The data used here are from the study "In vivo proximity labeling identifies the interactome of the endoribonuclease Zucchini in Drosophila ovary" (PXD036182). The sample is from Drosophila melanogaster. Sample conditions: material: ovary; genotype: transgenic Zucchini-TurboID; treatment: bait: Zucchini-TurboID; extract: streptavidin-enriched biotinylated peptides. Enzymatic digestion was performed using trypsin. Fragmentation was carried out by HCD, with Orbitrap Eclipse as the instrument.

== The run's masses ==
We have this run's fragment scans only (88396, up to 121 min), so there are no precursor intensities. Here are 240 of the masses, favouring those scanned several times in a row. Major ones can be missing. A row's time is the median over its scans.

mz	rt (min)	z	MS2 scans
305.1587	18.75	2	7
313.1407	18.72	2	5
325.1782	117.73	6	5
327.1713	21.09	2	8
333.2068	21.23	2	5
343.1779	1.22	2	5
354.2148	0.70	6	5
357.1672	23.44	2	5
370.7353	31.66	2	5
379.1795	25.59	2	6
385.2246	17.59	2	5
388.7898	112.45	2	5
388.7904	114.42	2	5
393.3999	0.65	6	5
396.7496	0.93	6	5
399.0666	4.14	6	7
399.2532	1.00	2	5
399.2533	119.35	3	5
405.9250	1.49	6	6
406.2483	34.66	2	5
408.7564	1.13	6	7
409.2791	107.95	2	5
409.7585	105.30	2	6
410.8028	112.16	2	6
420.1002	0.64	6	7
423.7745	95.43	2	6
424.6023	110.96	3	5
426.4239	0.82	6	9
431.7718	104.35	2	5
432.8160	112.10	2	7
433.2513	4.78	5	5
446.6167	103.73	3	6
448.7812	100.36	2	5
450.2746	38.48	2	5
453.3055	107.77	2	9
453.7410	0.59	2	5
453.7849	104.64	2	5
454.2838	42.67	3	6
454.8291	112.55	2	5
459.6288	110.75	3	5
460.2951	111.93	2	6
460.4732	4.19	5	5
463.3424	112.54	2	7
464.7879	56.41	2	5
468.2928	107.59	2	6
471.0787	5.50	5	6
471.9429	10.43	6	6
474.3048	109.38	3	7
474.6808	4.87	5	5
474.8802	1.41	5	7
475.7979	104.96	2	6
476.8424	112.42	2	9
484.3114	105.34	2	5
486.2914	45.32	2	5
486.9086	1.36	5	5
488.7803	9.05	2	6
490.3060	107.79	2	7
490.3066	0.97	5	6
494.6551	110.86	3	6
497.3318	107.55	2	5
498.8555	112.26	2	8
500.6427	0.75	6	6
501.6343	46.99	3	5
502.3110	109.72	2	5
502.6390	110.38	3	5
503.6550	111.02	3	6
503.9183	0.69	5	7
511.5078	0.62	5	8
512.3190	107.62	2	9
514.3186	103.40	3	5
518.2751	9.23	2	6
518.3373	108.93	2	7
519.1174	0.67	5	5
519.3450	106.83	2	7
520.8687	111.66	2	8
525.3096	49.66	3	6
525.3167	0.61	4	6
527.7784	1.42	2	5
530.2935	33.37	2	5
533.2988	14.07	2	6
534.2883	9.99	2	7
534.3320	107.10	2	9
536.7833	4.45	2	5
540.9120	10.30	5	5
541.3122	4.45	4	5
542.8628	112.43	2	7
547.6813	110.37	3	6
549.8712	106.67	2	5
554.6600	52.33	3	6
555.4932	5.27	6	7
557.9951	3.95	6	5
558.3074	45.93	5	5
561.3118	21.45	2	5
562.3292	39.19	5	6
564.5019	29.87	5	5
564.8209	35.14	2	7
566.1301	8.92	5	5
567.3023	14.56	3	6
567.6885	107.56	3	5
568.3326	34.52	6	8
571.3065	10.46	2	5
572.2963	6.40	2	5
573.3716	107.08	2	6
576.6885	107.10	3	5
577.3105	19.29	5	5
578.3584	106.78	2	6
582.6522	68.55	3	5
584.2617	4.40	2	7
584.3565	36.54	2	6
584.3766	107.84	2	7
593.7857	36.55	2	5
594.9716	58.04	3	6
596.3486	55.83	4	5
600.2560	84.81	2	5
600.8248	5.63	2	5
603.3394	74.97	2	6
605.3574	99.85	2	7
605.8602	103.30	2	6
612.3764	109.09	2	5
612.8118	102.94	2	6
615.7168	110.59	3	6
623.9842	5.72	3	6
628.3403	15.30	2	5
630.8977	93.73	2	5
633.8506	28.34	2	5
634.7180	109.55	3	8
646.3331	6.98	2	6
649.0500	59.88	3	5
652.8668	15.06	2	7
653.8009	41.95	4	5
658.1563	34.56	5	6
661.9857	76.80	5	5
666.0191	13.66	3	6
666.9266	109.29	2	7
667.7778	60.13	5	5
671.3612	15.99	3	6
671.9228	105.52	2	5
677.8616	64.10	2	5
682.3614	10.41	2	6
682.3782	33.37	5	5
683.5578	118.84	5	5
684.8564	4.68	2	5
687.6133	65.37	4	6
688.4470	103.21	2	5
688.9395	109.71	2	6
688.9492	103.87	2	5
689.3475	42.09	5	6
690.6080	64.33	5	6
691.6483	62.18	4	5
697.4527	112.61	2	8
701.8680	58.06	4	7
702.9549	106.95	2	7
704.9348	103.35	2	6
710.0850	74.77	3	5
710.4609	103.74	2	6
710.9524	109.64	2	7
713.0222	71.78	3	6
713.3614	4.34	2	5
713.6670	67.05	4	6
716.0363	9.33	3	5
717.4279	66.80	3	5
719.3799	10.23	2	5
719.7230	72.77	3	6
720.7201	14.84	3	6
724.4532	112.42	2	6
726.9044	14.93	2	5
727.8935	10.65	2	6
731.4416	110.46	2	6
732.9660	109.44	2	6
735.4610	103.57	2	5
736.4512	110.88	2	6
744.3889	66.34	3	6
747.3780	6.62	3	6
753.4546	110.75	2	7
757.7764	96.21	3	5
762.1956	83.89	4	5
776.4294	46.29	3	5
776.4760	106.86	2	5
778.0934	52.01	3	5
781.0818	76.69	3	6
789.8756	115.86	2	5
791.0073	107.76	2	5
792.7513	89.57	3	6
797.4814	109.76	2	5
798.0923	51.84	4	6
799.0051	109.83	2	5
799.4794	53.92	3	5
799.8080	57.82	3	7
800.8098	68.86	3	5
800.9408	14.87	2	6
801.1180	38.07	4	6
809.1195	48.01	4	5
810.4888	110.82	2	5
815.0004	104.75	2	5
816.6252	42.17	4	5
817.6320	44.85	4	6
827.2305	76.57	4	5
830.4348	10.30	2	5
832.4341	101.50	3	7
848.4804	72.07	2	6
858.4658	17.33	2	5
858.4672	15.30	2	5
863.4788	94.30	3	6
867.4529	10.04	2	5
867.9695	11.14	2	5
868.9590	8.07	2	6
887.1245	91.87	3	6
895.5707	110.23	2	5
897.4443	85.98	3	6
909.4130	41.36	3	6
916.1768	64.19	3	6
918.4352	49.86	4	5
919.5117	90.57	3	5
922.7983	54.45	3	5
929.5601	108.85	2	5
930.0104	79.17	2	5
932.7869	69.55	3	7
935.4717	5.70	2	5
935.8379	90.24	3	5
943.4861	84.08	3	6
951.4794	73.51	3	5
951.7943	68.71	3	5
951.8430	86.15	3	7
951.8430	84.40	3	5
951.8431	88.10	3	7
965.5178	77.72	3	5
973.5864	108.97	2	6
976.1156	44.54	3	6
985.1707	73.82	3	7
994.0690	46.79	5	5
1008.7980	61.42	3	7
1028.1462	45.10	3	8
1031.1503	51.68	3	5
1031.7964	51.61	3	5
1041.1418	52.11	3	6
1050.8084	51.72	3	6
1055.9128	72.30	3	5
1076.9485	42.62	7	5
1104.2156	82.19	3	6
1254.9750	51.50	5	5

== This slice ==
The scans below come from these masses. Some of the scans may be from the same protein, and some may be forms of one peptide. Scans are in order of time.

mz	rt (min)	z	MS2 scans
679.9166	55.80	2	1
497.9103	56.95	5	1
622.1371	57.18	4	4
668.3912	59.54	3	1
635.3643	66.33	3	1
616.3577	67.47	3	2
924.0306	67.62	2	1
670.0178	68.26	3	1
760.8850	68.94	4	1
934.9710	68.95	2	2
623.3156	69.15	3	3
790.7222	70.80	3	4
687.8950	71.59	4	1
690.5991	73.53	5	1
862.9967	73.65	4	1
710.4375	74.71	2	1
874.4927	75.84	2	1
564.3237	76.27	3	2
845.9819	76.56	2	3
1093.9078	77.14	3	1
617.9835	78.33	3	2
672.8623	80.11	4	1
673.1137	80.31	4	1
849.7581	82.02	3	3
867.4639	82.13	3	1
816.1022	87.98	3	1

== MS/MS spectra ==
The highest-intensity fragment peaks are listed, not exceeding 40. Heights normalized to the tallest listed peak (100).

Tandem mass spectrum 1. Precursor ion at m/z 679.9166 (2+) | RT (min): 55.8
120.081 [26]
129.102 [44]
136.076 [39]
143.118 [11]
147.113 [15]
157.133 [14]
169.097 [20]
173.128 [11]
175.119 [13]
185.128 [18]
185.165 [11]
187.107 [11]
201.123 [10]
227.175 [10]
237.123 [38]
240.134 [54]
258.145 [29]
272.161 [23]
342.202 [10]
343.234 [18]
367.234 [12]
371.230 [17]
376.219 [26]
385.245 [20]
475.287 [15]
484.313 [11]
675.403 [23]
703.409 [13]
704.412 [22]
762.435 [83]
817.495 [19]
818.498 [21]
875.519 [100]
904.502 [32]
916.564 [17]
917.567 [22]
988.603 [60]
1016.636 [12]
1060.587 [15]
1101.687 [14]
Plausible peptides:
* VSALLLSSLVGTAK (almost certain)
Source protein: rRNA biogenesis protein RRP5 (Rrp5, Q9VC94)
Fragment annotation: [(129.102, "y1-H2O"), (147.113, "y1"), (157.133, "internal-AL-CO"), (169.097, "b2-H2O"), (185.128, "internal-AL"), (187.107, "b2"), (201.123, "y2-NH3"), (227.175, "internal-LL"), (240.134, "b3-H2O"), (258.145, "b3"), (272.161, "internal-SAL"), (343.234, "a4"), (371.230, "b4"), (376.219, "y4"), (385.245, "internal-SALL"), (475.287, "y5"), (484.313, "b5"), (675.403, "y7"), (762.435, "y8"), (875.519, "y9"), (988.603, "y10"), (1101.687, "y11")]

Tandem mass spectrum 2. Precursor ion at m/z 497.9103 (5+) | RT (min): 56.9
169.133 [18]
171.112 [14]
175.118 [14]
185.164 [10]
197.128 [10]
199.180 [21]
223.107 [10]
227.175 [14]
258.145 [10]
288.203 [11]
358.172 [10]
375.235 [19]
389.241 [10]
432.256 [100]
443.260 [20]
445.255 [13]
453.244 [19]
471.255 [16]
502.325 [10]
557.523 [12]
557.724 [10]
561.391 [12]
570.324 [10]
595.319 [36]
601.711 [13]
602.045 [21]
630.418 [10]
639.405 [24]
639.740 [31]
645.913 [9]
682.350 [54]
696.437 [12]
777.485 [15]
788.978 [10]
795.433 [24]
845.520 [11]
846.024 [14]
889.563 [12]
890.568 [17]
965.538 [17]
Plausible peptides:
* LGSGGVVLLLNKKLKGIISYGSIR (almost certain)
Source protein: rRNA biogenesis protein RRP5 (Rrp5, Q9VC94)
Fragment annotation: [(171.112, "b2"), (175.118, "y1"), (199.180, "internal-LL-CO"), (227.175, "internal-LL"), (258.145, "b3"), (288.203, "y2"), (375.235, "y3"), (432.256, "y4"), (443.260, "a6"), (453.244, "b6-H2O"), (471.255, "b6"), (570.324, "b7"), (595.319, "y5"), (601.711, "y16 3+"), (602.045, "y16 3+ isotope"), (639.405, "y17 3+"), (639.740, "y17 3+ isotope"), (682.350, "y6"), (788.978, "y14 2+"), (795.433, "y7"), (845.520, "y15 2+"), (846.024, "y15 2+ isotope"), (965.538, "y9")]
Looks chimeric with: VPPPIHQFSQTLDKTTAVKLFKLLEK, charge 6, m/z 497.29; its peaks: b2 197.128, y3 389.241, y4 502.325, y5 630.418, y6 777.485, y7 890.568

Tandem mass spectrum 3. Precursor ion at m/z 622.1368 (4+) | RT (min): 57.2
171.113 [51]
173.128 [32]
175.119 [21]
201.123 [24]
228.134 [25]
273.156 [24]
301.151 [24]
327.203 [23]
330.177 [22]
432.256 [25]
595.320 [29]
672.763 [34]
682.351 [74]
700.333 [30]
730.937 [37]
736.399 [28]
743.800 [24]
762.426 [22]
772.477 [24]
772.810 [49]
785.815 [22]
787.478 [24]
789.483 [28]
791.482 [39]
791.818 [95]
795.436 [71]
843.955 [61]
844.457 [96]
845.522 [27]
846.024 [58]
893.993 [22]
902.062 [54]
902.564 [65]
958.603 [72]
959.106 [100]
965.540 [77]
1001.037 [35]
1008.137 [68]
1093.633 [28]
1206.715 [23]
The same neutral mass as scan 2, in a different charge state and at about the same time. Shared peaks include scan 2's b2, y1, y4, y5, y6, y7, y9 and y15 2+.
Plausible peptides:
* LGSGGVVLLLNKKLKGIISYGSIR (almost certain)
Source protein: rRNA biogenesis protein RRP5 (Rrp5, Q9VC94)
Fragment annotation: [(171.113, "b2"), (173.128, "internal-IS-CO"), (175.119, "y1"), (201.123, "internal-IS"), (228.134, "internal-LN"), (301.151, "internal-SGGV"), (432.256, "y4"), (595.320, "y5"), (682.351, "y6"), (772.477, "y22 3+"), (772.810, "y22 3+ isotope"), (791.482, "y23 3+"), (791.818, "y23 3+ isotope"), (795.436, "y7"), (845.522, "y15 2+"), (902.062, "y16 2+"), (902.564, "y16 2+ isotope"), (958.603, "y17 2+"), (959.106, "y17 2+ isotope"), (965.540, "y9"), (1008.137, "y18 2+"), (1093.633, "y10"), (1206.715, "y11")]

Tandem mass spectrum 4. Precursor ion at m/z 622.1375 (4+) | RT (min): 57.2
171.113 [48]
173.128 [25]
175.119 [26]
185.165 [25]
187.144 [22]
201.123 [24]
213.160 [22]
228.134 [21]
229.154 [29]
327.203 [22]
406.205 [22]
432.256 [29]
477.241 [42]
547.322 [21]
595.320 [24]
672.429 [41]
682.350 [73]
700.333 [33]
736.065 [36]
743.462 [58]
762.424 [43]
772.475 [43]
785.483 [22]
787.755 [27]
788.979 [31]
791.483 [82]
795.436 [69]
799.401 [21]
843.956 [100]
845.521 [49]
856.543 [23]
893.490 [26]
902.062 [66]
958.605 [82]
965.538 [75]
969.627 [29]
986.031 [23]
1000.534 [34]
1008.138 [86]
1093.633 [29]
Same precursor as scan 3 and at about the same time. Shared peaks include that scan's y9, y10, y15 2+, y16 2+, y17 2+, y18 2+, y22 3+ and y23 3+.
Plausible peptides:
* LGSGGVVLLLNKKLKGIISYGSIR (almost certain)
Source protein: rRNA biogenesis protein RRP5 (Rrp5, Q9VC94)
Fragment annotation: [(171.113, "b2"), (173.128, "internal-IS-CO"), (175.119, "y1"), (185.165, "internal-VL-CO"), (201.123, "internal-IS"), (213.160, "internal-VL"), (228.134, "internal-LN"), (432.256, "y4"), (547.322, "y10 2+"), (595.320, "y5"), (672.429, "y18 3+"), (682.350, "y6"), (743.462, "y21 3+"), (772.475, "y22 3+"), (788.979, "y14 2+"), (791.483, "y23 3+"), (795.436, "y7"), (845.521, "y15 2+"), (902.062, "y16 2+"), (958.605, "y17 2+"), (965.538, "y9"), (1008.138, "y18 2+"), (1093.633, "y10")]

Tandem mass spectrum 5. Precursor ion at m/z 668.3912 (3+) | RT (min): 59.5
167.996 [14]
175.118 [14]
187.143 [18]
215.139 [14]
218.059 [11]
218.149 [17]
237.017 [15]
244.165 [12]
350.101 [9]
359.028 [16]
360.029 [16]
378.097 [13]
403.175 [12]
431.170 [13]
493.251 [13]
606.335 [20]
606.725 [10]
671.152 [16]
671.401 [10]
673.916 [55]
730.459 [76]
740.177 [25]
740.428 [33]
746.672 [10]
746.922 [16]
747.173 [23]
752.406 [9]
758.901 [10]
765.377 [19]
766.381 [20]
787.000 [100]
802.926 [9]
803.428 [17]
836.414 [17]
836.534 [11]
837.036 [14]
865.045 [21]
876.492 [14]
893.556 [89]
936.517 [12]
Plausible peptides:
* GC(cam)GGVIIGSAVSFLILKRR (highly likely)
Source protein: MICOS complex subunit MIC10 (Mic10b, Q8SY69)
Fragment annotation: [(175.118, "y1"), (218.059, "b2"), (403.175, "a5"), (431.170, "b5"), (673.916, "y12 2+"), (730.459, "y13 2+"), (787.000, "y14 2+"), (836.534, "y15 2+"), (837.036, "y15 2+ isotope"), (865.045, "y16 2+"), (893.556, "y17 2+")]

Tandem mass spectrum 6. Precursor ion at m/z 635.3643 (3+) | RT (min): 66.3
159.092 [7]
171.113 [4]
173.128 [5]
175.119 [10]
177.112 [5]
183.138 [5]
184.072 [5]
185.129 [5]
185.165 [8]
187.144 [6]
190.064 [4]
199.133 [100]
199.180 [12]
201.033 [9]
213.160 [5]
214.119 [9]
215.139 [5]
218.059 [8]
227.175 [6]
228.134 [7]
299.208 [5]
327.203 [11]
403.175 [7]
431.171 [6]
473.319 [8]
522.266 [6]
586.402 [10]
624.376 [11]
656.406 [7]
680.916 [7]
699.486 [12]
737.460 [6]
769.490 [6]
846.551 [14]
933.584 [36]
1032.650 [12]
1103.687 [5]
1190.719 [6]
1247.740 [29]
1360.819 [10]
Against scan 5, this peptide measures about 99.08 Da lighter. The peaks in common include that scan's b2, b5 and y1. Moved by the same mass, divided by the ion's charge: scan 5's y12 2+ to 624.376 (y11 2+ here), y13 2+ to 680.916 (y12 2+ here), y14 2+ to 737.460 (y13 2+ here).
Plausible peptides:
* GC(cam)GGVIIGSAVSFLILK(cam)R (more likely than not)
Source protein: MICOS complex subunit MIC10 (Mic10b, Q8SY69), if the peptide is right
Fragment annotation: [(171.113, "internal-IG"), (175.119, "y1"), (185.165, "internal-VI-CO"), (190.064, "a2"), (199.180, "internal-II-CO"), (213.160, "internal-VI"), (214.119, "internal-GGV"), (218.059, "b2"), (227.175, "internal-II"), (299.208, "internal-LK(cam)"), (327.203, "internal-GGVI"), (403.175, "a5"), (431.171, "b5"), (473.319, "y3"), (586.402, "y4"), (624.376, "y11 2+"), (680.916, "y12 2+"), (699.486, "y5"), (737.460, "y13 2+"), (846.551, "y6"), (933.584, "y7"), (1032.650, "y8"), (1103.687, "y9"), (1190.719, "y10"), (1247.740, "y11"), (1360.819, "y12")]

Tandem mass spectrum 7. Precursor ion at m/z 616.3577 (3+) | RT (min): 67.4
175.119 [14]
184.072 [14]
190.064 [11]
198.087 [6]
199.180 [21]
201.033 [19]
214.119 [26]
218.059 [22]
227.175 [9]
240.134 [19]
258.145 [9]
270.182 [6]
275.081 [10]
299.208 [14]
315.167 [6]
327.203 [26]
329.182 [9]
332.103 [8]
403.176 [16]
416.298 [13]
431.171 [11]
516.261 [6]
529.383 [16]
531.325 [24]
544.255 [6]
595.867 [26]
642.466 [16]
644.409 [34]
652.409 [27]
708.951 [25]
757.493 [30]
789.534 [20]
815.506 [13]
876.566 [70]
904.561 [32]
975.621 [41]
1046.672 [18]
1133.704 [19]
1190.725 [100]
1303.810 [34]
Relative to scan 5, the neutral mass is about 156.10 Da lighter. Shared peaks include scan 5's b2, b5 and y1. Moved by the same mass, divided by the ion's charge: scan 5's y12 2+ to 595.867 (y11 2+ here), y13 2+ to 652.409 (y12 2+ here), y14 2+ to 708.951 (y13 2+ here), y17 2+ to 815.506 (y16 2+ here).
Plausible peptides:
* GC(cam)GGVIIGSAVSFLILKR (almost certain)
Source protein: MICOS complex subunit MIC10 (Mic10b, Q8SY69)
Fragment annotation: [(175.119, "y1"), (190.064, "a2"), (199.180, "internal-II-CO"), (214.119, "internal-GGV"), (218.059, "b2"), (227.175, "internal-II"), (240.134, "internal-IGS-H2O"), (258.145, "internal-IGS"), (270.182, "internal-GVI"), (275.081, "b3"), (315.167, "internal-GSAV"), (327.203, "internal-GGVI"), (329.182, "internal-IGSA"), (332.103, "b4"), (403.176, "a5"), (416.298, "y3"), (431.171, "b5"), (516.261, "a6"), (529.383, "y4"), (544.255, "b6"), (595.867, "y11 2+"), (642.466, "y5"), (652.409, "y12 2+"), (708.951, "y13 2+"), (789.534, "y6"), (815.506, "y16 2+"), (876.566, "y7"), (1046.672, "y9"), (1133.704, "y10"), (1190.725, "y11"), (1303.810, "y12")]

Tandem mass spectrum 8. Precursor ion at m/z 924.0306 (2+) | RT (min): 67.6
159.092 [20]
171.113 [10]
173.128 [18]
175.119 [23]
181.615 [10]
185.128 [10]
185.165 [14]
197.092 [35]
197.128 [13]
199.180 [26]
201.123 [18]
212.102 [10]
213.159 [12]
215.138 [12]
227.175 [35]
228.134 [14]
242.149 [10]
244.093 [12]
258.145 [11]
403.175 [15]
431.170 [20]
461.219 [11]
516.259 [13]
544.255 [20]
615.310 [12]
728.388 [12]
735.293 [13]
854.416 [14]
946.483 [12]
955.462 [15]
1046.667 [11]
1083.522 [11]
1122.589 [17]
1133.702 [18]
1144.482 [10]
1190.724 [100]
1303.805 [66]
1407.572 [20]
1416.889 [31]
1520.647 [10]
Same neutral mass as scan 7, in a different charge state and at about the same time. Recurring here: scan 7's b5, b6, y1, y9, y10, y11 and y12.
Plausible peptides:
* GC(cam)GGVIIGSAVSFLILKR (highly likely)
Source protein: MICOS complex subunit MIC10 (Mic10b, Q8SY69)
Fragment annotation: [(175.119, "y1"), (258.145, "internal-IGS"), (403.175, "a5"), (431.170, "b5"), (516.259, "a6"), (544.255, "b6"), (854.416, "b10-H2O"), (1046.667, "y9"), (1133.702, "y10"), (1190.724, "y11"), (1303.805, "y12"), (1416.889, "y13")]

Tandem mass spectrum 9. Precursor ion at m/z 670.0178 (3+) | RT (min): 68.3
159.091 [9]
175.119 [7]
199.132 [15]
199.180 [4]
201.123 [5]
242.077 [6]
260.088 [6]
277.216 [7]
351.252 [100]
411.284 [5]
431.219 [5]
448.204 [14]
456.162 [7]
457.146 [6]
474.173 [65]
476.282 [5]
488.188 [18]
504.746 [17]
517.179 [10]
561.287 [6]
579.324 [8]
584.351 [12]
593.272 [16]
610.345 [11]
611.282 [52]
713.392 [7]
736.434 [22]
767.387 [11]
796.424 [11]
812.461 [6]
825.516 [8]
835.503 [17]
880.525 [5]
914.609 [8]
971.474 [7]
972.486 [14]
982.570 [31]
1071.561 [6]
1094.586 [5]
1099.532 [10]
Plausible peptides:
* RAWPVWLGAGFGMGIAYR (highly likely)
Source protein: MICOS complex subunit MIC10 (Mic10b, Q8SY69)
Fragment annotation: [(159.091, "imm(W)"), (175.119, "y1"), (579.324, "y5"), (610.345, "b5"), (767.387, "y7"), (796.424, "b6"), (971.474, "y9"), (1094.586, "b10"), (1099.532, "y11")]
Looks chimeric with: NALKLLTAIVC(cam)VEPQLAR, charge 3, m/z 670.39; its peaks: y5 584.351, y6 713.392, y7 812.461, b8 825.516, y8 972.486, y9 1071.561

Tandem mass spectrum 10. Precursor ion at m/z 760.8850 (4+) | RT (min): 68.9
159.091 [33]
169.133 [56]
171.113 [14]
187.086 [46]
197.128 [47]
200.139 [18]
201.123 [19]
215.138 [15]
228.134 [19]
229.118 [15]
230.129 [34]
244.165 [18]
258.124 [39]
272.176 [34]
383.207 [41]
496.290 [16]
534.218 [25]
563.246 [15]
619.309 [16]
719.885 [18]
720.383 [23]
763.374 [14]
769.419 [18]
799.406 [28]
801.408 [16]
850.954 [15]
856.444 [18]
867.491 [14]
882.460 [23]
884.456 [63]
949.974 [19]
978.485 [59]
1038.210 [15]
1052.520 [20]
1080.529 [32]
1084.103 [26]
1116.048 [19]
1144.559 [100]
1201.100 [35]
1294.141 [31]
Plausible peptides:
* AWPVWLGAGFGMGIAYRTC(cam)EKDLNSLK (highly likely)
Source protein: MICOS complex subunit MIC10 (Mic10b, Q8SY69)
Fragment annotation: [(159.091, "imm(W)"), (169.133, "internal-PV-CO"), (171.113, "internal-LG"), (197.128, "internal-PV"), (200.139, "internal-LN-CO"), (201.123, "internal-SL"), (228.134, "internal-LN"), (229.118, "internal-DL"), (230.129, "a2"), (258.124, "b2"), (383.207, "internal-WPV"), (496.290, "internal-PVWL"), (763.374, "y21 3+"), (799.406, "y13 2+"), (884.456, "y15 2+"), (949.974, "y16 2+"), (978.485, "y17 2+"), (1080.529, "y19 2+"), (1116.048, "y20 2+"), (1144.559, "y21 2+"), (1201.100, "y22 2+"), (1294.141, "y23 2+")]

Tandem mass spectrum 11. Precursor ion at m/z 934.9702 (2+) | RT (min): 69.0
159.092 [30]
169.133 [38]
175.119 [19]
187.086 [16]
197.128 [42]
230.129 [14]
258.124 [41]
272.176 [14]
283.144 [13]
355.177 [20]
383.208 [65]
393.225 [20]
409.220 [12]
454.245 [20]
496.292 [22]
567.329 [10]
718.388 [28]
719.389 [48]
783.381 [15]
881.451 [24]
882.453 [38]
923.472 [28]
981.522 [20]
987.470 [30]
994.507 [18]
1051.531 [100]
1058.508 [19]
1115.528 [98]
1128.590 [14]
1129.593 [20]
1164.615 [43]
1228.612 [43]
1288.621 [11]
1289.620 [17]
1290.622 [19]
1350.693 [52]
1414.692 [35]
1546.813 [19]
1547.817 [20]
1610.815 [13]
Plausible peptides:
* AWPVWLGAGFGM(ox)GIAYR isolated at M+1 (almost certain)
Source protein: MICOS complex subunit MIC10 (Mic10b, Q8SY69)
Fragment annotation: [(159.092, "imm(W)"), (175.119, "y1"), (230.129, "a2"), (258.124, "b2"), (355.177, "b3"), (383.208, "internal-WPV"), (409.220, "y3"), (454.245, "b4"), (496.292, "internal-PVWL"), (783.381, "y7"), (923.472, "y9-CH4SO"), (987.470, "y9"), (994.507, "y10-CH4SO"), (1051.531, "y11-CH4SO"), (1058.508, "y10"), (1115.528, "y11"), (1164.615, "y12-CH4SO"), (1228.612, "y12"), (1289.620, "b12"), (1290.622, "b12 isotope"), (1350.693, "y13-CH4SO"), (1414.692, "y13"), (1546.813, "y15-CH4SO"), (1547.817, "y15-CH4SO isotope"), (1610.815, "y15")]

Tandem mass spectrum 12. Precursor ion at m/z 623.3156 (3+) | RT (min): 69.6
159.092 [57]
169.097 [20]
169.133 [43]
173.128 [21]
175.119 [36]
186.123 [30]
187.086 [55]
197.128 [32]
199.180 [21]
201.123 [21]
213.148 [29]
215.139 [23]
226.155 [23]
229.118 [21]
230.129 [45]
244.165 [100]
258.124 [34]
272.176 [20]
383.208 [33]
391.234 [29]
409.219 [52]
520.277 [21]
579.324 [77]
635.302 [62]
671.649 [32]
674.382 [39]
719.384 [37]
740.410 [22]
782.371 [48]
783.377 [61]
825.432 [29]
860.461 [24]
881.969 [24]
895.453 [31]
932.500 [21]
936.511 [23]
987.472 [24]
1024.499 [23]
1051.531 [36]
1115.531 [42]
Plausible peptides:
* AWPVWLGAGFGM(ox)GIAYR (highly likely)
Source protein: MICOS complex subunit MIC10 (Mic10b, Q8SY69)
Fragment annotation: [(159.092, "imm(W)"), (175.119, "y1"), (230.129, "a2"), (258.124, "b2"), (383.208, "internal-WPV"), (409.219, "y3"), (579.324, "y5"), (719.384, "y7-CH4SO"), (783.377, "y7"), (987.472, "y9"), (1051.531, "y11-CH4SO"), (1115.531, "y11")]

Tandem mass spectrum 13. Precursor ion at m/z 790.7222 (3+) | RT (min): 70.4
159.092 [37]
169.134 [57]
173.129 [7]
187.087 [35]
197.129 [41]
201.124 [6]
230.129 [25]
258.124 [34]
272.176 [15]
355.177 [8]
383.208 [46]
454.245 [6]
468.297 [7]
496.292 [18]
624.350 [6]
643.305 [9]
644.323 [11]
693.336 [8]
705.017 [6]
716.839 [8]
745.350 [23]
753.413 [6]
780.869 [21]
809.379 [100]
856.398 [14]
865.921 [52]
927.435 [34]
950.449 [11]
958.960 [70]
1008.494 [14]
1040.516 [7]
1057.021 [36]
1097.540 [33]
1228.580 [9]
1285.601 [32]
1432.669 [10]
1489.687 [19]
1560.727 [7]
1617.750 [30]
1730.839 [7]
Against scan 10, this peptide measures about 670.37 Da lighter. Shared peaks include scan 10's b2. Shifted by that mass, divided by the ion's charge: that scan's y17 2+ to 643.305 (y11 2+ here), y19 2+ to 745.350 (y13 2+ here), y20 2+ to 780.869 (y14 2+ here), y21 2+ to 809.379 (y15 2+ here), y22 2+ to 865.921 (y16 2+ here).
Plausible peptides:
* AWPVWLGAGFGMGIAYRTC(cam)EK (almost certain)
Source protein: MICOS complex subunit MIC10 (Mic10b, Q8SY69)
Fragment annotation: [(159.092, "imm(W)"), (169.134, "internal-PV-CO"), (197.129, "internal-PV"), (230.129, "a2"), (258.124, "b2"), (355.177, "b3"), (383.208, "internal-WPV"), (454.245, "b4"), (496.292, "internal-PVWL"), (624.350, "internal-PVWLGA"), (643.305, "y11 2+"), (693.336, "y5"), (705.017, "y19 3+"), (716.839, "y12 2+"), (745.350, "y13 2+"), (753.413, "b6"), (780.869, "y14 2+"), (809.379, "y15 2+"), (856.398, "y6"), (865.921, "y16 2+"), (927.435, "y7"), (950.449, "y17-NH3 2+"), (958.960, "y17 2+"), (1008.494, "y18 2+"), (1040.516, "y8"), (1057.021, "y19 2+"), (1097.540, "y9"), (1228.580, "y10"), (1285.601, "y11"), (1432.669, "y12"), (1489.687, "y13"), (1560.727, "y14"), (1617.750, "y15"), (1730.839, "y16")]

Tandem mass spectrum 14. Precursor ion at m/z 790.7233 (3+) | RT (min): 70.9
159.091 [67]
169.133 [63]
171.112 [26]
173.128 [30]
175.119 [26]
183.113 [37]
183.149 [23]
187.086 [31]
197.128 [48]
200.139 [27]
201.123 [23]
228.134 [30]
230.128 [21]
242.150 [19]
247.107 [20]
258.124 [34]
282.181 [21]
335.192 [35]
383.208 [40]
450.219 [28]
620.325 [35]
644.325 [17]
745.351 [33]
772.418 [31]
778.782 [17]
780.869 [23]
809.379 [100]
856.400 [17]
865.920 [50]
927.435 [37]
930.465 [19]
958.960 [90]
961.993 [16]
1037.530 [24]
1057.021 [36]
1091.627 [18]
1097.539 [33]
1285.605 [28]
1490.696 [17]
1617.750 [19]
The same precursor as scan 13 and at about the same time. Shared peaks include that scan's y11, y13 2+, y14 2+, y15, y15 2+, y16 2+, y17 2+ and y19 2+.
Plausible peptides:
* AWPVWLGAGFGMGIAYRTC(cam)EK (almost certain)
Source protein: MICOS complex subunit MIC10 (Mic10b, Q8SY69)
Fragment annotation: [(159.091, "imm(W)"), (169.133, "internal-PV-CO"), (171.112, "internal-LG"), (197.128, "internal-PV"), (230.128, "a2"), (242.150, "internal-LGA"), (258.124, "b2"), (383.208, "internal-WPV"), (745.351, "y13 2+"), (780.869, "y14 2+"), (809.379, "y15 2+"), (856.400, "y6"), (865.920, "y16 2+"), (927.435, "y7"), (958.960, "y17 2+"), (1057.021, "y19 2+"), (1097.539, "y9"), (1285.605, "y11"), (1617.750, "y15")]

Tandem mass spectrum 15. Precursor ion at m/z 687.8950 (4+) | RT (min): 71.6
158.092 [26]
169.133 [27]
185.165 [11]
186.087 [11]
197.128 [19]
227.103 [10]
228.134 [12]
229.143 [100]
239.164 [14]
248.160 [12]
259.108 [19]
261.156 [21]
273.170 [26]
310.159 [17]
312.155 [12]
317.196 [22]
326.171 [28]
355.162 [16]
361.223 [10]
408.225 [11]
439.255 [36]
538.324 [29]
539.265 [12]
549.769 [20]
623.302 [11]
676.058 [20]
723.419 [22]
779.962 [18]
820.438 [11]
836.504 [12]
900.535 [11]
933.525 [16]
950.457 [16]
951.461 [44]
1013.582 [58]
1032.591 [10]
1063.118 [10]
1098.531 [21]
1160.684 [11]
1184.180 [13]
Plausible peptides:
* NAPVELVPEQLLWVKVLSKEVETK (almost certain)
Source protein: rRNA biogenesis protein RRP5 (Rrp5, Q9VC94)
Fragment annotation: [(158.092, "a2"), (186.087, "b2"), (248.160, "y2"), (326.171, "internal-PVE"), (355.162, "internal-PEQ"), (439.255, "internal-PVEL"), (538.324, "internal-PVELV"), (676.058, "y17 3+"), (723.419, "y12 2+"), (779.962, "y13 2+"), (820.438, "y7"), (836.504, "y14 2+"), (900.535, "y15 2+"), (933.525, "y8"), (1013.582, "y17 2+"), (1032.591, "y9"), (1063.118, "y18 2+"), (1160.684, "y10"), (1184.180, "y20 2+")]

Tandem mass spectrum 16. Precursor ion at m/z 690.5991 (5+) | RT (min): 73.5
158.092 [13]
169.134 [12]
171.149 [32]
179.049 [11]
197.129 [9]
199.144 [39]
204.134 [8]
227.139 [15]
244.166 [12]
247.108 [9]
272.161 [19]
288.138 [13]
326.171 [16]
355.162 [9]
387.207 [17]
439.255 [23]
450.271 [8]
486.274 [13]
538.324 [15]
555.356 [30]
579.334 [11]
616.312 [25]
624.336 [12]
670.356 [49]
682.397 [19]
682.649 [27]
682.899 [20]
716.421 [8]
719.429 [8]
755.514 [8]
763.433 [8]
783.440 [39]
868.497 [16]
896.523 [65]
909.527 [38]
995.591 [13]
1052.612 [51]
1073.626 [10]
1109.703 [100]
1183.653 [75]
Plausible peptides:
* NAPVELVPEQLLWVKVLSKEVETKTLTVSAK (about even)
Source protein: rRNA biogenesis protein RRP5 (Rrp5, Q9VC94), if the peptide is right
Fragment annotation: [(158.092, "a2"), (624.336, "b6"), (719.429, "y7"), (909.527, "y24 3+"), (1073.626, "y19 2+")]
Looks chimeric with: VVMGVILGYFVGK, charge 2, m/z 691.40; its peaks: b2 199.144, y2 204.134, b4 387.207, y4 450.271, b5 486.274, y6 670.356, y7 783.440, y8 896.523, y9 995.591, y10 1052.612, y11 1183.653

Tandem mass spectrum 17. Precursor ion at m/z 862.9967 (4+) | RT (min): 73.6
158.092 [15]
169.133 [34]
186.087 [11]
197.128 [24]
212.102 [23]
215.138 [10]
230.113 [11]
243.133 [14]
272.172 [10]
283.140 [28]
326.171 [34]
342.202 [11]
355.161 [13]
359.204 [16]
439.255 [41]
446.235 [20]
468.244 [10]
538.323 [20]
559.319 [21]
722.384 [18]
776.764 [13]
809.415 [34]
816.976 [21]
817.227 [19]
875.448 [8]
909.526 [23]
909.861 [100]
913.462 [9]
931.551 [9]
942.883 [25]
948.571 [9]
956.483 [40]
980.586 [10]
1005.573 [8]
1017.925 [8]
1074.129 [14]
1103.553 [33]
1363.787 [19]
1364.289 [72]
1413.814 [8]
Compared with scan 15, the neutral mass is about 700.41 Da heavier. The peaks in common include that scan's b2. Moved by the same mass, divided by the ion's charge: that scan's y2 to 948.571 (y9 here), y17 2+ to 1363.787 (y24 2+ here), y17 3+ to 909.526 (y24 3+ here).
Plausible peptides:
* NAPVELVPEQLLWVKVLSKEVETKTLTVSAK (about even)
Source protein: rRNA biogenesis protein RRP5 (Rrp5, Q9VC94), if the peptide is right
Fragment annotation: [(158.092, "a2"), (186.087, "b2"), (283.140, "b3"), (909.526, "y24 3+"), (931.551, "y9-NH3"), (948.571, "y9"), (980.586, "y18 2+"), (1363.787, "y24 2+")]

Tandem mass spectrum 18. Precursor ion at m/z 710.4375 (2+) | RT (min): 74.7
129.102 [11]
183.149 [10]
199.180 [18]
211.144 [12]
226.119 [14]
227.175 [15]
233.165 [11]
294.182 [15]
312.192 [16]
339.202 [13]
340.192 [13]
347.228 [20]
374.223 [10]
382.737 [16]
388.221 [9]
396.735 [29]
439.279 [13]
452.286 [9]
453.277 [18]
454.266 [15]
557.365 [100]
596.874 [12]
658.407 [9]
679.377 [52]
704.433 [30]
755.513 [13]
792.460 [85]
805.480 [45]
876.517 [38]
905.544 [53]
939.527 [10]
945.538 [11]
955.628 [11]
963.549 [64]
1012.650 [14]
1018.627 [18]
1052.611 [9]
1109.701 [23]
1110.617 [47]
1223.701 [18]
Plausible peptides: unknown
Several fragments fit a peptide of similar m/z: LPKDPQILLFSATFPLTVK, charge 3, m/z 710.08; its peaks: b2 211.144, y3 347.228, b4 454.266, y5 557.365, b6 679.377, y6 704.433, b7 792.460, y7 805.480, y8 876.517, b8 905.544, y9 963.549, b9 1018.627, y10 1110.617, y11 1223.701

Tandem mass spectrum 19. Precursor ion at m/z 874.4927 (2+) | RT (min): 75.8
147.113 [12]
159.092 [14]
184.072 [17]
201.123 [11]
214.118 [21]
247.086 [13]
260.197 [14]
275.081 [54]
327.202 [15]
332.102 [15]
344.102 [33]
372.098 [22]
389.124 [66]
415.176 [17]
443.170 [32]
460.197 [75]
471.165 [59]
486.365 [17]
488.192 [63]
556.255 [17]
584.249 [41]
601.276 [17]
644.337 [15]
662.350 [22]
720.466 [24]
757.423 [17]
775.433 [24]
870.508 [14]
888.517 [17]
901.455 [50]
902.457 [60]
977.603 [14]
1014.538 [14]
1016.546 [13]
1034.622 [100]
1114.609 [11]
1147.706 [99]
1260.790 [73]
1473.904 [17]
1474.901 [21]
Plausible peptides:
* (cam)-GC(cam)GGVIIGSAVSFLILK (more likely than not)
Source protein: MICOS complex subunit MIC10 (Mic10b, Q8SY69), if the peptide is right
Fragment annotation: [(147.113, "y1"), (214.118, "internal-GGV"), (247.086, "a2"), (260.197, "y2"), (275.081, "b2"), (327.202, "internal-GGVI"), (332.102, "b3"), (389.124, "b4"), (460.197, "a5"), (486.365, "y4"), (488.192, "b5"), (601.276, "b6"), (720.466, "y6"), (977.603, "y9"), (1034.622, "y10"), (1147.706, "y11"), (1260.790, "y12"), (1473.904, "y15"), (1474.901, "y15 isotope")]

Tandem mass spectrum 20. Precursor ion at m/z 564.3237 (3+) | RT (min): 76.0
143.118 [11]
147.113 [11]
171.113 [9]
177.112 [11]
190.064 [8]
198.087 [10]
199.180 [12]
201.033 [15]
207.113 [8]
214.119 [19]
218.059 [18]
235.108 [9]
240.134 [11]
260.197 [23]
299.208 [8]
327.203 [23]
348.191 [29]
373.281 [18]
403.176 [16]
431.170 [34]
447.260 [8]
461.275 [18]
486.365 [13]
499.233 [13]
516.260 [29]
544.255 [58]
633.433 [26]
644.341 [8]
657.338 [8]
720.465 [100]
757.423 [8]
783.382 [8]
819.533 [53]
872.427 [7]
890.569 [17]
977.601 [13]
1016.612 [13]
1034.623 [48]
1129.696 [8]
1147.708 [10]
Against scan 8, this peptide measures about 156.10 Da lighter. Recurring here: that scan's b5 and b6. Moved by the same mass: scan 8's y9 to 890.569 (y8 here), y10 to 977.601 (y9 here), y11 to 1034.623 (y10 here), y12 to 1147.708 (y11 here).
Plausible peptides:
* GC(cam)GGVIIGSAVSFLILK (almost certain)
Source protein: MICOS complex subunit MIC10 (Mic10b, Q8SY69)
Fragment annotation: [(143.118, "internal-IG-CO"), (147.113, "y1"), (171.113, "internal-IG"), (190.064, "a2"), (207.113, "internal-SF-CO"), (214.119, "internal-GGV"), (218.059, "b2"), (235.108, "internal-SF"), (260.197, "y2"), (327.203, "internal-GGVI"), (348.191, "internal-SFL"), (373.281, "y3"), (403.176, "a5"), (431.170, "b5"), (447.260, "internal-VSFL"), (461.275, "internal-SFLI"), (486.365, "y4"), (516.260, "a6"), (544.255, "b6"), (633.433, "y5"), (657.338, "b7"), (720.465, "y6"), (783.382, "b9-H2O"), (819.533, "y7"), (872.427, "b10"), (890.569, "y8"), (977.601, "y9"), (1016.612, "y10-H2O"), (1034.623, "y10"), (1129.696, "y11-H2O"), (1147.708, "y11")]

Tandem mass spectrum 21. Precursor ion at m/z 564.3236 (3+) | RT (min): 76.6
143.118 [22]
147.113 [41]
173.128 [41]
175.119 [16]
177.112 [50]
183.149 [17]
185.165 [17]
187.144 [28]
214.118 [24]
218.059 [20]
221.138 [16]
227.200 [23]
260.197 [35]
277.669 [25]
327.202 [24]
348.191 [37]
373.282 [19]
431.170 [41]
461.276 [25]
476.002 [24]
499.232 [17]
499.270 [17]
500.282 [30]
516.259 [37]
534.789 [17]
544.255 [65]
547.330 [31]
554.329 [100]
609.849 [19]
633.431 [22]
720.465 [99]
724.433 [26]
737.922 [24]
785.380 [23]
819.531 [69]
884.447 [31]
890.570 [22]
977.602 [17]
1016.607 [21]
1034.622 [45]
The same precursor as scan 20. The peaks in common include that scan's y2, y3, y5, y6, y7, y8, y9 and y10.
Plausible peptides:
* GC(cam)GGVIIGSAVSFLILK (almost certain)
Source protein: MICOS complex subunit MIC10 (Mic10b, Q8SY69)
Fragment annotation: [(147.113, "y1"), (187.144, "y3 2+"), (214.118, "internal-GGV"), (218.059, "b2"), (260.197, "y2"), (327.202, "internal-GGVI"), (348.191, "internal-SFL"), (373.282, "y3"), (431.170, "b5"), (461.276, "internal-SFLI"), (516.259, "a6"), (544.255, "b6"), (633.431, "y5"), (720.465, "y6"), (819.531, "y7"), (890.570, "y8"), (977.602, "y9"), (1016.607, "y10-H2O"), (1034.622, "y10")]

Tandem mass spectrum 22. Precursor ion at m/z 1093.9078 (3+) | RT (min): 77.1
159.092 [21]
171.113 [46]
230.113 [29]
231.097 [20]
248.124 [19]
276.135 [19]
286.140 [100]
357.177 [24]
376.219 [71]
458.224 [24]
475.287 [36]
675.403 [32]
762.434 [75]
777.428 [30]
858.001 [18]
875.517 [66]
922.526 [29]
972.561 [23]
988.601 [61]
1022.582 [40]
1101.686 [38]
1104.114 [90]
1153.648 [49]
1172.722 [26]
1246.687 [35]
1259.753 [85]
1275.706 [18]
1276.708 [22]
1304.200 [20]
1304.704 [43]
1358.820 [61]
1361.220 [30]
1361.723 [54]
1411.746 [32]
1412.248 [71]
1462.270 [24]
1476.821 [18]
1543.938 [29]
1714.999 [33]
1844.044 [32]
Relative to scan 1, the neutral mass is about 1920.88 Da heavier. The peaks in common include that scan's y4, y5, y7, y8, y9, y10 and y11.
Plausible peptides:
* GIDATTNDWVYTVEGNGKVSALLLSSLVGTAK (almost certain)
Source protein: rRNA biogenesis protein RRP5 (Rrp5, Q9VC94)
Fragment annotation: [(159.092, "imm(W)"), (171.113, "b2"), (230.113, "internal-GTA"), (286.140, "b3"), (357.177, "b4"), (376.219, "y4"), (458.224, "b5"), (475.287, "y5"), (675.403, "y7"), (762.434, "y8"), (858.001, "y18 2+"), (875.517, "y9"), (922.526, "y19 2+"), (988.601, "y10"), (1022.582, "y21 2+"), (1101.686, "y11"), (1104.114, "y22 2+"), (1153.648, "y23 2+"), (1172.722, "y12"), (1246.687, "y24 2+"), (1259.753, "y13"), (1304.200, "y25 2+"), (1304.704, "y25 2+ isotope"), (1358.820, "y14"), (1361.220, "y26 2+"), (1361.723, "y26 2+ isotope"), (1411.746, "y27 2+"), (1412.248, "y27 2+ isotope"), (1462.270, "y28 2+"), (1543.938, "y16"), (1714.999, "y18"), (1844.044, "y19")]

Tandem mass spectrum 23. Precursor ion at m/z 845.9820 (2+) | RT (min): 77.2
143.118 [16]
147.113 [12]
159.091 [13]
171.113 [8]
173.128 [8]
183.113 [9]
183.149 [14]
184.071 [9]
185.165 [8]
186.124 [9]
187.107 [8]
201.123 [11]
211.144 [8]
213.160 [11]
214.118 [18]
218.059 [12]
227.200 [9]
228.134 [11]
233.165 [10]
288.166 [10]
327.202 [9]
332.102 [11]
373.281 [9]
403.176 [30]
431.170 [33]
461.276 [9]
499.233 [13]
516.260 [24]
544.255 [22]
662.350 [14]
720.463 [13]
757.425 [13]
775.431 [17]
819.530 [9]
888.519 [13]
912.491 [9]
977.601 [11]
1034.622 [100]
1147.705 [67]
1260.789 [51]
Same neutral mass as scan 20, in a different charge state. Recurring here: scan 20's b6, y1, y3, y6, y7, y9, y10 and y11.
Plausible peptides:
* GC(cam)GGVIIGSAVSFLILK (almost certain)
Source protein: MICOS complex subunit MIC10 (Mic10b, Q8SY69)
Fragment annotation: [(143.118, "internal-IG-CO"), (147.113, "y1"), (171.113, "internal-IG"), (185.165, "internal-VI-CO"), (187.107, "internal-VS"), (213.160, "internal-VI"), (214.118, "internal-GGV"), (218.059, "b2"), (327.202, "internal-GGVI"), (332.102, "b4"), (373.281, "y3"), (403.176, "a5"), (431.170, "b5"), (461.276, "internal-SFLI"), (516.260, "a6"), (544.255, "b6"), (720.463, "y6"), (819.530, "y7"), (977.601, "y9"), (1034.622, "y10"), (1147.705, "y11"), (1260.789, "y12")]

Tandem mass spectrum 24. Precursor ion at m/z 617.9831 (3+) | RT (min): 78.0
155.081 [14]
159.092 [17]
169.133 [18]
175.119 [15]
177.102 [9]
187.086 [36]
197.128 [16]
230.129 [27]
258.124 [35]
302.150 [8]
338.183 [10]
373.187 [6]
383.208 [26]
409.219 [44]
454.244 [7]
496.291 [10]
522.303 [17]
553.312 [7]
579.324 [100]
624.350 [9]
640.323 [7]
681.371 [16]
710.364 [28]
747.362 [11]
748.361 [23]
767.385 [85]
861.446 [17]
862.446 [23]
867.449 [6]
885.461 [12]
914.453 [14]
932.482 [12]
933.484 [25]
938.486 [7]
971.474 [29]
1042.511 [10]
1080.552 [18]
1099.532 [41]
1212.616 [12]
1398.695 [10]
Compared with scan 12, the neutral mass is about 16.00 Da lighter. Recurring here: that scan's b2, y1, y3 and y5. Moved by the same mass: scan 12's y7 to 767.385, y9 to 971.474, y11 to 1099.532.
Plausible peptides:
* AWPVWLGAGFGMGIAYR (almost certain)
Source protein: MICOS complex subunit MIC10 (Mic10b, Q8SY69)
Fragment annotation: [(159.092, "imm(W)"), (169.133, "internal-PV-CO"), (175.119, "y1"), (197.128, "internal-PV"), (230.129, "a2"), (258.124, "b2"), (302.150, "internal-MGI"), (338.183, "y2"), (373.187, "internal-MGIA"), (383.208, "internal-WPV"), (409.219, "y3"), (454.244, "b4"), (496.291, "internal-PVWL"), (522.303, "y4"), (553.312, "internal-PVWLG"), (579.324, "y5"), (624.350, "internal-PVWLGA"), (640.323, "b5"), (710.364, "y6"), (767.385, "y7"), (914.453, "y8"), (938.486, "b9"), (971.474, "y9"), (1042.511, "y10"), (1099.532, "y11"), (1212.616, "y12"), (1398.695, "y13")]

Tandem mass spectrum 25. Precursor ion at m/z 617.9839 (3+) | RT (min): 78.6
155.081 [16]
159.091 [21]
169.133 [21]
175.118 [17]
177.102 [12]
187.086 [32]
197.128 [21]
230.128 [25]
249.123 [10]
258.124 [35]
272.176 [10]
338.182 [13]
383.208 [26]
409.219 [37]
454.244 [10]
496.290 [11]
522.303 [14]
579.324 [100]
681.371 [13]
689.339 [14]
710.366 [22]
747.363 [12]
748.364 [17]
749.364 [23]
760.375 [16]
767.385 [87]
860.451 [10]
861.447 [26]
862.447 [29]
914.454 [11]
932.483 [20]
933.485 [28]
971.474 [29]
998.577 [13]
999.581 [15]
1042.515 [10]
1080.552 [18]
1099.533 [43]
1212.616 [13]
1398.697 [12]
The same precursor as scan 24. Recurring here: scan 24's y6, y7, y8, y9, y10, y11, y12 and y13.
Plausible peptides:
* AWPVWLGAGFGMGIAYR (almost certain)
Source protein: MICOS complex subunit MIC10 (Mic10b, Q8SY69)
Fragment annotation: [(159.091, "imm(W)"), (169.133, "internal-PV-CO"), (175.118, "y1"), (197.128, "internal-PV"), (230.128, "a2"), (258.124, "b2"), (338.182, "y2"), (383.208, "internal-WPV"), (409.219, "y3"), (454.244, "b4"), (496.290, "internal-PVWL"), (522.303, "y4"), (579.324, "y5"), (710.366, "y6"), (767.385, "y7"), (914.454, "y8"), (971.474, "y9"), (1042.515, "y10"), (1099.533, "y11"), (1212.616, "y12"), (1398.697, "y13")]

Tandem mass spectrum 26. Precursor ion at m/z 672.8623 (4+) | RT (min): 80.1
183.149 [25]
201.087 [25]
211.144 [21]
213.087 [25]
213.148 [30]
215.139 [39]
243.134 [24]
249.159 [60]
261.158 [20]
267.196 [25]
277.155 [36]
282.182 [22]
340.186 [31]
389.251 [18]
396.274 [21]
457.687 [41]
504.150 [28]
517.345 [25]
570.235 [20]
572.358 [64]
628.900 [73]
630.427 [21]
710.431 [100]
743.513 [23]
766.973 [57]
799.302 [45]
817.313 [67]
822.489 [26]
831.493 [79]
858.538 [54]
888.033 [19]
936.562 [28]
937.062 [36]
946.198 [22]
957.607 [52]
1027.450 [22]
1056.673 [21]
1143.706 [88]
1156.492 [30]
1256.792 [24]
Plausible peptides:
* EALNC(cam)NDPLEIYISVVDILKKNK (almost certain)
Source protein: rRNA biogenesis protein RRP5 (Rrp5, Q9VC94)
Fragment annotation: [(183.149, "internal-PL-CO"), (201.087, "b2"), (211.144, "internal-PL"), (213.087, "internal-DP"), (215.139, "internal-LE-CO"), (243.134, "internal-LE"), (249.159, "internal-IY-CO"), (261.158, "y2"), (277.155, "internal-IY"), (340.186, "internal-PLE"), (389.251, "y3"), (504.150, "internal-NC(cam)ND"), (517.345, "y4"), (570.235, "b5-H2O"), (572.358, "y10 2+"), (628.900, "y11 2+"), (630.427, "y5"), (710.431, "y12 2+"), (743.513, "y6"), (766.973, "y13 2+"), (799.302, "b7-H2O"), (817.313, "b7"), (822.489, "y14-H2O 2+"), (831.493, "y14 2+"), (858.538, "y7"), (888.033, "y15 2+"), (936.562, "y16 2+"), (937.062, "y16 2+ isotope"), (957.607, "y8"), (1027.450, "b9"), (1056.673, "y9"), (1143.706, "y10"), (1156.492, "b10"), (1256.792, "y11")]

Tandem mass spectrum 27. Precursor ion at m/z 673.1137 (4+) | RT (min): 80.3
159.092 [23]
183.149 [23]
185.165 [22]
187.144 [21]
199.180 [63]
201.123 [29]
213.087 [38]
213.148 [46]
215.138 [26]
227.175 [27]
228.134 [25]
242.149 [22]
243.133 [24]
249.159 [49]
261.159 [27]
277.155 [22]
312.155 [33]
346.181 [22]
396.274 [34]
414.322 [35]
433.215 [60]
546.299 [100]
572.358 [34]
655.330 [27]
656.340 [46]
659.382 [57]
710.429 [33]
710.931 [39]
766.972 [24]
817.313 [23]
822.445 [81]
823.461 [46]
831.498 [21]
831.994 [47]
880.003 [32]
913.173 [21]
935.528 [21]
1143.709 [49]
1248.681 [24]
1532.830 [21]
Plausible peptides:
* EALNC(cam)NDPLEIYISVVDILKKNK isolated at M+1 (highly likely)
Source protein: rRNA biogenesis protein RRP5 (Rrp5, Q9VC94)
Fragment annotation: [(572.358, "y10 2+"), (710.429, "y12 2+"), (710.931, "y12 2+ isotope"), (766.972, "y13 2+"), (817.313, "b7"), (831.498, "y14 2+"), (831.994, "y14 2+ isotope"), (1143.709, "y10")]

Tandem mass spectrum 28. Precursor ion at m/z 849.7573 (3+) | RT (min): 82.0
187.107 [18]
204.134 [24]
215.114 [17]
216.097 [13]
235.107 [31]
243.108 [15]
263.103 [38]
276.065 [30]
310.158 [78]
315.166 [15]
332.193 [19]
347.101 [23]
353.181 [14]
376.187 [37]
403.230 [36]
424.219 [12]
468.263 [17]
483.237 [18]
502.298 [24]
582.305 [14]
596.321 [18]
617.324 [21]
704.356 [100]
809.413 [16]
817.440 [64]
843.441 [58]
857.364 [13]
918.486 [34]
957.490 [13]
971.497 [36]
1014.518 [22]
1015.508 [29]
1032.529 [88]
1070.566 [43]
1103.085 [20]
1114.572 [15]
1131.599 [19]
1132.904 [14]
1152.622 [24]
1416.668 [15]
Plausible peptides:
* DFILK(bio)QVC(cam)DAVNTISDVAQGK (highly likely)
Source protein: Catenin alpha (alpha-Cat, P35220)
Fragment annotation: [(187.107, "y2-NH3"), (204.134, "y2"), (216.097, "internal-NT"), (235.107, "a2"), (263.103, "b2"), (276.065, "internal-C(cam)D"), (315.166, "y3-NH3"), (332.193, "y3"), (347.101, "internal-C(cam)DA"), (376.187, "b3"), (403.230, "y4"), (468.263, "internal-LK(bio)"), (483.237, "internal-K(bio)Q"), (502.298, "y5"), (582.305, "internal-K(bio)QV"), (596.321, "internal-LK(bio)Q"), (617.324, "y6"), (704.356, "y7"), (817.440, "y8"), (843.441, "b5"), (918.486, "y9"), (971.497, "b6"), (1014.518, "y10-H2O"), (1015.508, "y10-NH3"), (1032.529, "y10"), (1070.566, "b7"), (1114.572, "y11-NH3"), (1131.599, "y11"), (1416.668, "b10")]

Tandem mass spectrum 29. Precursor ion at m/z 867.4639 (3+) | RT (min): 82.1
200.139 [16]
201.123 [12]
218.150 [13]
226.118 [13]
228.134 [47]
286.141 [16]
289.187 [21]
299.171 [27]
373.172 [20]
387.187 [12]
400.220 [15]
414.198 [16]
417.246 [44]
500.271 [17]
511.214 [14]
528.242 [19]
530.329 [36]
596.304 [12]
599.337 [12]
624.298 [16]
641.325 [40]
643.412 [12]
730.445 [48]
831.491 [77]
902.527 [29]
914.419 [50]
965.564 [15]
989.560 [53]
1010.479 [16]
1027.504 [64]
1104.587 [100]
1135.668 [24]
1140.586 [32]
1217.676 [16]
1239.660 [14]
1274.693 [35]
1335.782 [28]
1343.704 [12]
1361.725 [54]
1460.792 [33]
Plausible peptides:
* ADVQNISGELIVSGLDSATSLIQAAK (almost certain)
Source protein: Catenin alpha (alpha-Cat, P35220)
Fragment annotation: [(200.139, "y2-H2O"), (201.123, "y2-NH3"), (218.150, "y2"), (228.134, "internal-VQ"), (286.141, "b3"), (289.187, "y3"), (373.172, "internal-SGLD"), (387.187, "internal-ISGE"), (400.220, "y4-NH3"), (414.198, "b4"), (417.246, "y4"), (511.214, "b5-NH3"), (528.242, "b5"), (530.329, "y5"), (624.298, "b6-NH3"), (641.325, "b6"), (643.412, "y6"), (730.445, "y7"), (831.491, "y8"), (902.527, "y9"), (914.419, "b9"), (989.560, "y10"), (1010.479, "b10-NH3"), (1027.504, "b10"), (1104.587, "y11"), (1140.586, "b11"), (1217.676, "y12"), (1239.660, "b12"), (1274.693, "y13"), (1343.704, "y14-H2O"), (1361.725, "y14"), (1460.792, "y15")]

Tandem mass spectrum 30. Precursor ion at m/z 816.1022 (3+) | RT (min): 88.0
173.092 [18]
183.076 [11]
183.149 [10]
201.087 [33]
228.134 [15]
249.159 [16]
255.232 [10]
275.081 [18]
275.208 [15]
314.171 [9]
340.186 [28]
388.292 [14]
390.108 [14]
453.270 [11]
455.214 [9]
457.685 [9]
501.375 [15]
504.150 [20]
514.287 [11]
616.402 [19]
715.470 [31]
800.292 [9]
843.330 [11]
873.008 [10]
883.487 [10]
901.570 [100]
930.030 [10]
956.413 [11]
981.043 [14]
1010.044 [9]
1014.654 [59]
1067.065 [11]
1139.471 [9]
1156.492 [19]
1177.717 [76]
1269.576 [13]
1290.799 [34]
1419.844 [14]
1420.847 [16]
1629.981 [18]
Relative to scan 26, this peptide measures about 242.14 Da lighter. Recurring here: that scan's b2 and b10. Moved by the same mass: scan 26's y4 to 275.208 (y2 here), y5 to 388.292 (y3 here), y6 to 501.375 (y4 here), y7 to 616.402 (y5 here), y8 to 715.470 (y6 here).
Plausible peptides:
* EALNC(cam)NDPLEIYISVVDILKK (almost certain)
Source protein: rRNA biogenesis protein RRP5 (Rrp5, Q9VC94)
Fragment annotation: [(173.092, "a2"), (183.076, "b2-H2O"), (201.087, "b2"), (228.134, "internal-LN"), (275.081, "internal-NC(cam)"), (275.208, "y2"), (314.171, "b3"), (340.186, "internal-PLE"), (388.292, "y3"), (390.108, "internal-C(cam)ND"), (453.270, "internal-PLEI"), (455.214, "internal-DPLE"), (501.375, "y4"), (504.150, "internal-NC(cam)ND"), (616.402, "y5"), (715.470, "y6"), (800.292, "b7-NH3"), (873.008, "y15 2+"), (901.570, "y8"), (930.030, "y16 2+"), (1010.044, "y17 2+"), (1014.654, "y9"), (1067.065, "y18 2+"), (1139.471, "b10-NH3"), (1156.492, "b10"), (1177.717, "y10"), (1269.576, "b11"), (1290.799, "y11"), (1419.844, "y12"), (1420.847, "y12 isotope"), (1629.981, "y14")]

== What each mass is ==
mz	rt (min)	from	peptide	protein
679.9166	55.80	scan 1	VSALLLSSLVGTAK	Rrp5
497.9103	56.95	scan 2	LGSGGVVLLLNKKLKGIISYGSIR	Rrp5
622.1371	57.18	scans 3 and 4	LGSGGVVLLLNKKLKGIISYGSIR	Rrp5
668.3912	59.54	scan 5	GC(cam)GGVIIGSAVSFLILKRR	Mic10b
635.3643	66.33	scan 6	GC(cam)GGVIIGSAVSFLILK(cam)R (uncertain)	Mic10b, if the peptide is right
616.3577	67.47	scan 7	GC(cam)GGVIIGSAVSFLILKR	Mic10b
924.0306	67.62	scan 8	GC(cam)GGVIIGSAVSFLILKR	Mic10b
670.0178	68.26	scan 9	RAWPVWLGAGFGMGIAYR	Mic10b
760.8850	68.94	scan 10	AWPVWLGAGFGMGIAYRTC(cam)EKDLNSLK	Mic10b
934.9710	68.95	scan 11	AWPVWLGAGFGM(ox)GIAYR isolated at M+1	Mic10b
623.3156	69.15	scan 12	AWPVWLGAGFGM(ox)GIAYR	Mic10b
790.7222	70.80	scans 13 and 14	AWPVWLGAGFGMGIAYRTC(cam)EK	Mic10b
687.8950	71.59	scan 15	NAPVELVPEQLLWVKVLSKEVETK	Rrp5
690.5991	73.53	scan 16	NAPVELVPEQLLWVKVLSKEVETKTLTVSAK (uncertain)	Rrp5, if the peptide is right
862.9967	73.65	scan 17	NAPVELVPEQLLWVKVLSKEVETKTLTVSAK (uncertain)	Rrp5, if the peptide is right
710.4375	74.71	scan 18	unknown	-
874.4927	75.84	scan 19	(cam)-GC(cam)GGVIIGSAVSFLILK (uncertain)	Mic10b, if the peptide is right
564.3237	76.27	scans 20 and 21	GC(cam)GGVIIGSAVSFLILK	Mic10b
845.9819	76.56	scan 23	GC(cam)GGVIIGSAVSFLILK	Mic10b
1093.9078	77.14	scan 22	GIDATTNDWVYTVEGNGKVSALLLSSLVGTAK	Rrp5
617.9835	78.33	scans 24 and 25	AWPVWLGAGFGMGIAYR	Mic10b
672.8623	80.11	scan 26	EALNC(cam)NDPLEIYISVVDILKKNK	Rrp5
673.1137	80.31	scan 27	EALNC(cam)NDPLEIYISVVDILKKNK isolated at M+1	Rrp5
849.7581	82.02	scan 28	DFILK(bio)QVC(cam)DAVNTISDVAQGK	alpha-Cat
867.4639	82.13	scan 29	ADVQNISGELIVSGLDSATSLIQAAK	alpha-Cat
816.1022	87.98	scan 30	EALNC(cam)NDPLEIYISVVDILKK	Rrp5

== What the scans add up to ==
- Scans 1, 2, 3, 4, 15, 22, 26, 27 and 30: 6 peptides of rRNA biogenesis protein RRP5 (Rrp5, Q9VC94). These scans cover residues 366-389, 741-764, 823-854 and 1243-1265 of its 1430 residues. Scans 16 and 17 may belong here too.
- Scans 5, 7, 8, 9, 10, 11, 12, 13, 14, 20, 21, 23, 24 and 25: 7 peptides of MICOS complex subunit MIC10 (Mic10b, Q8SY69). These scans cover residues 27-72 of its 72 residues. Scans 6 and 19 may belong here too.
- Scans 28 and 29: 2 peptides of Catenin alpha (alpha-Cat, P35220). These scans cover residues 247-267 and 811-836 of its 917 residues.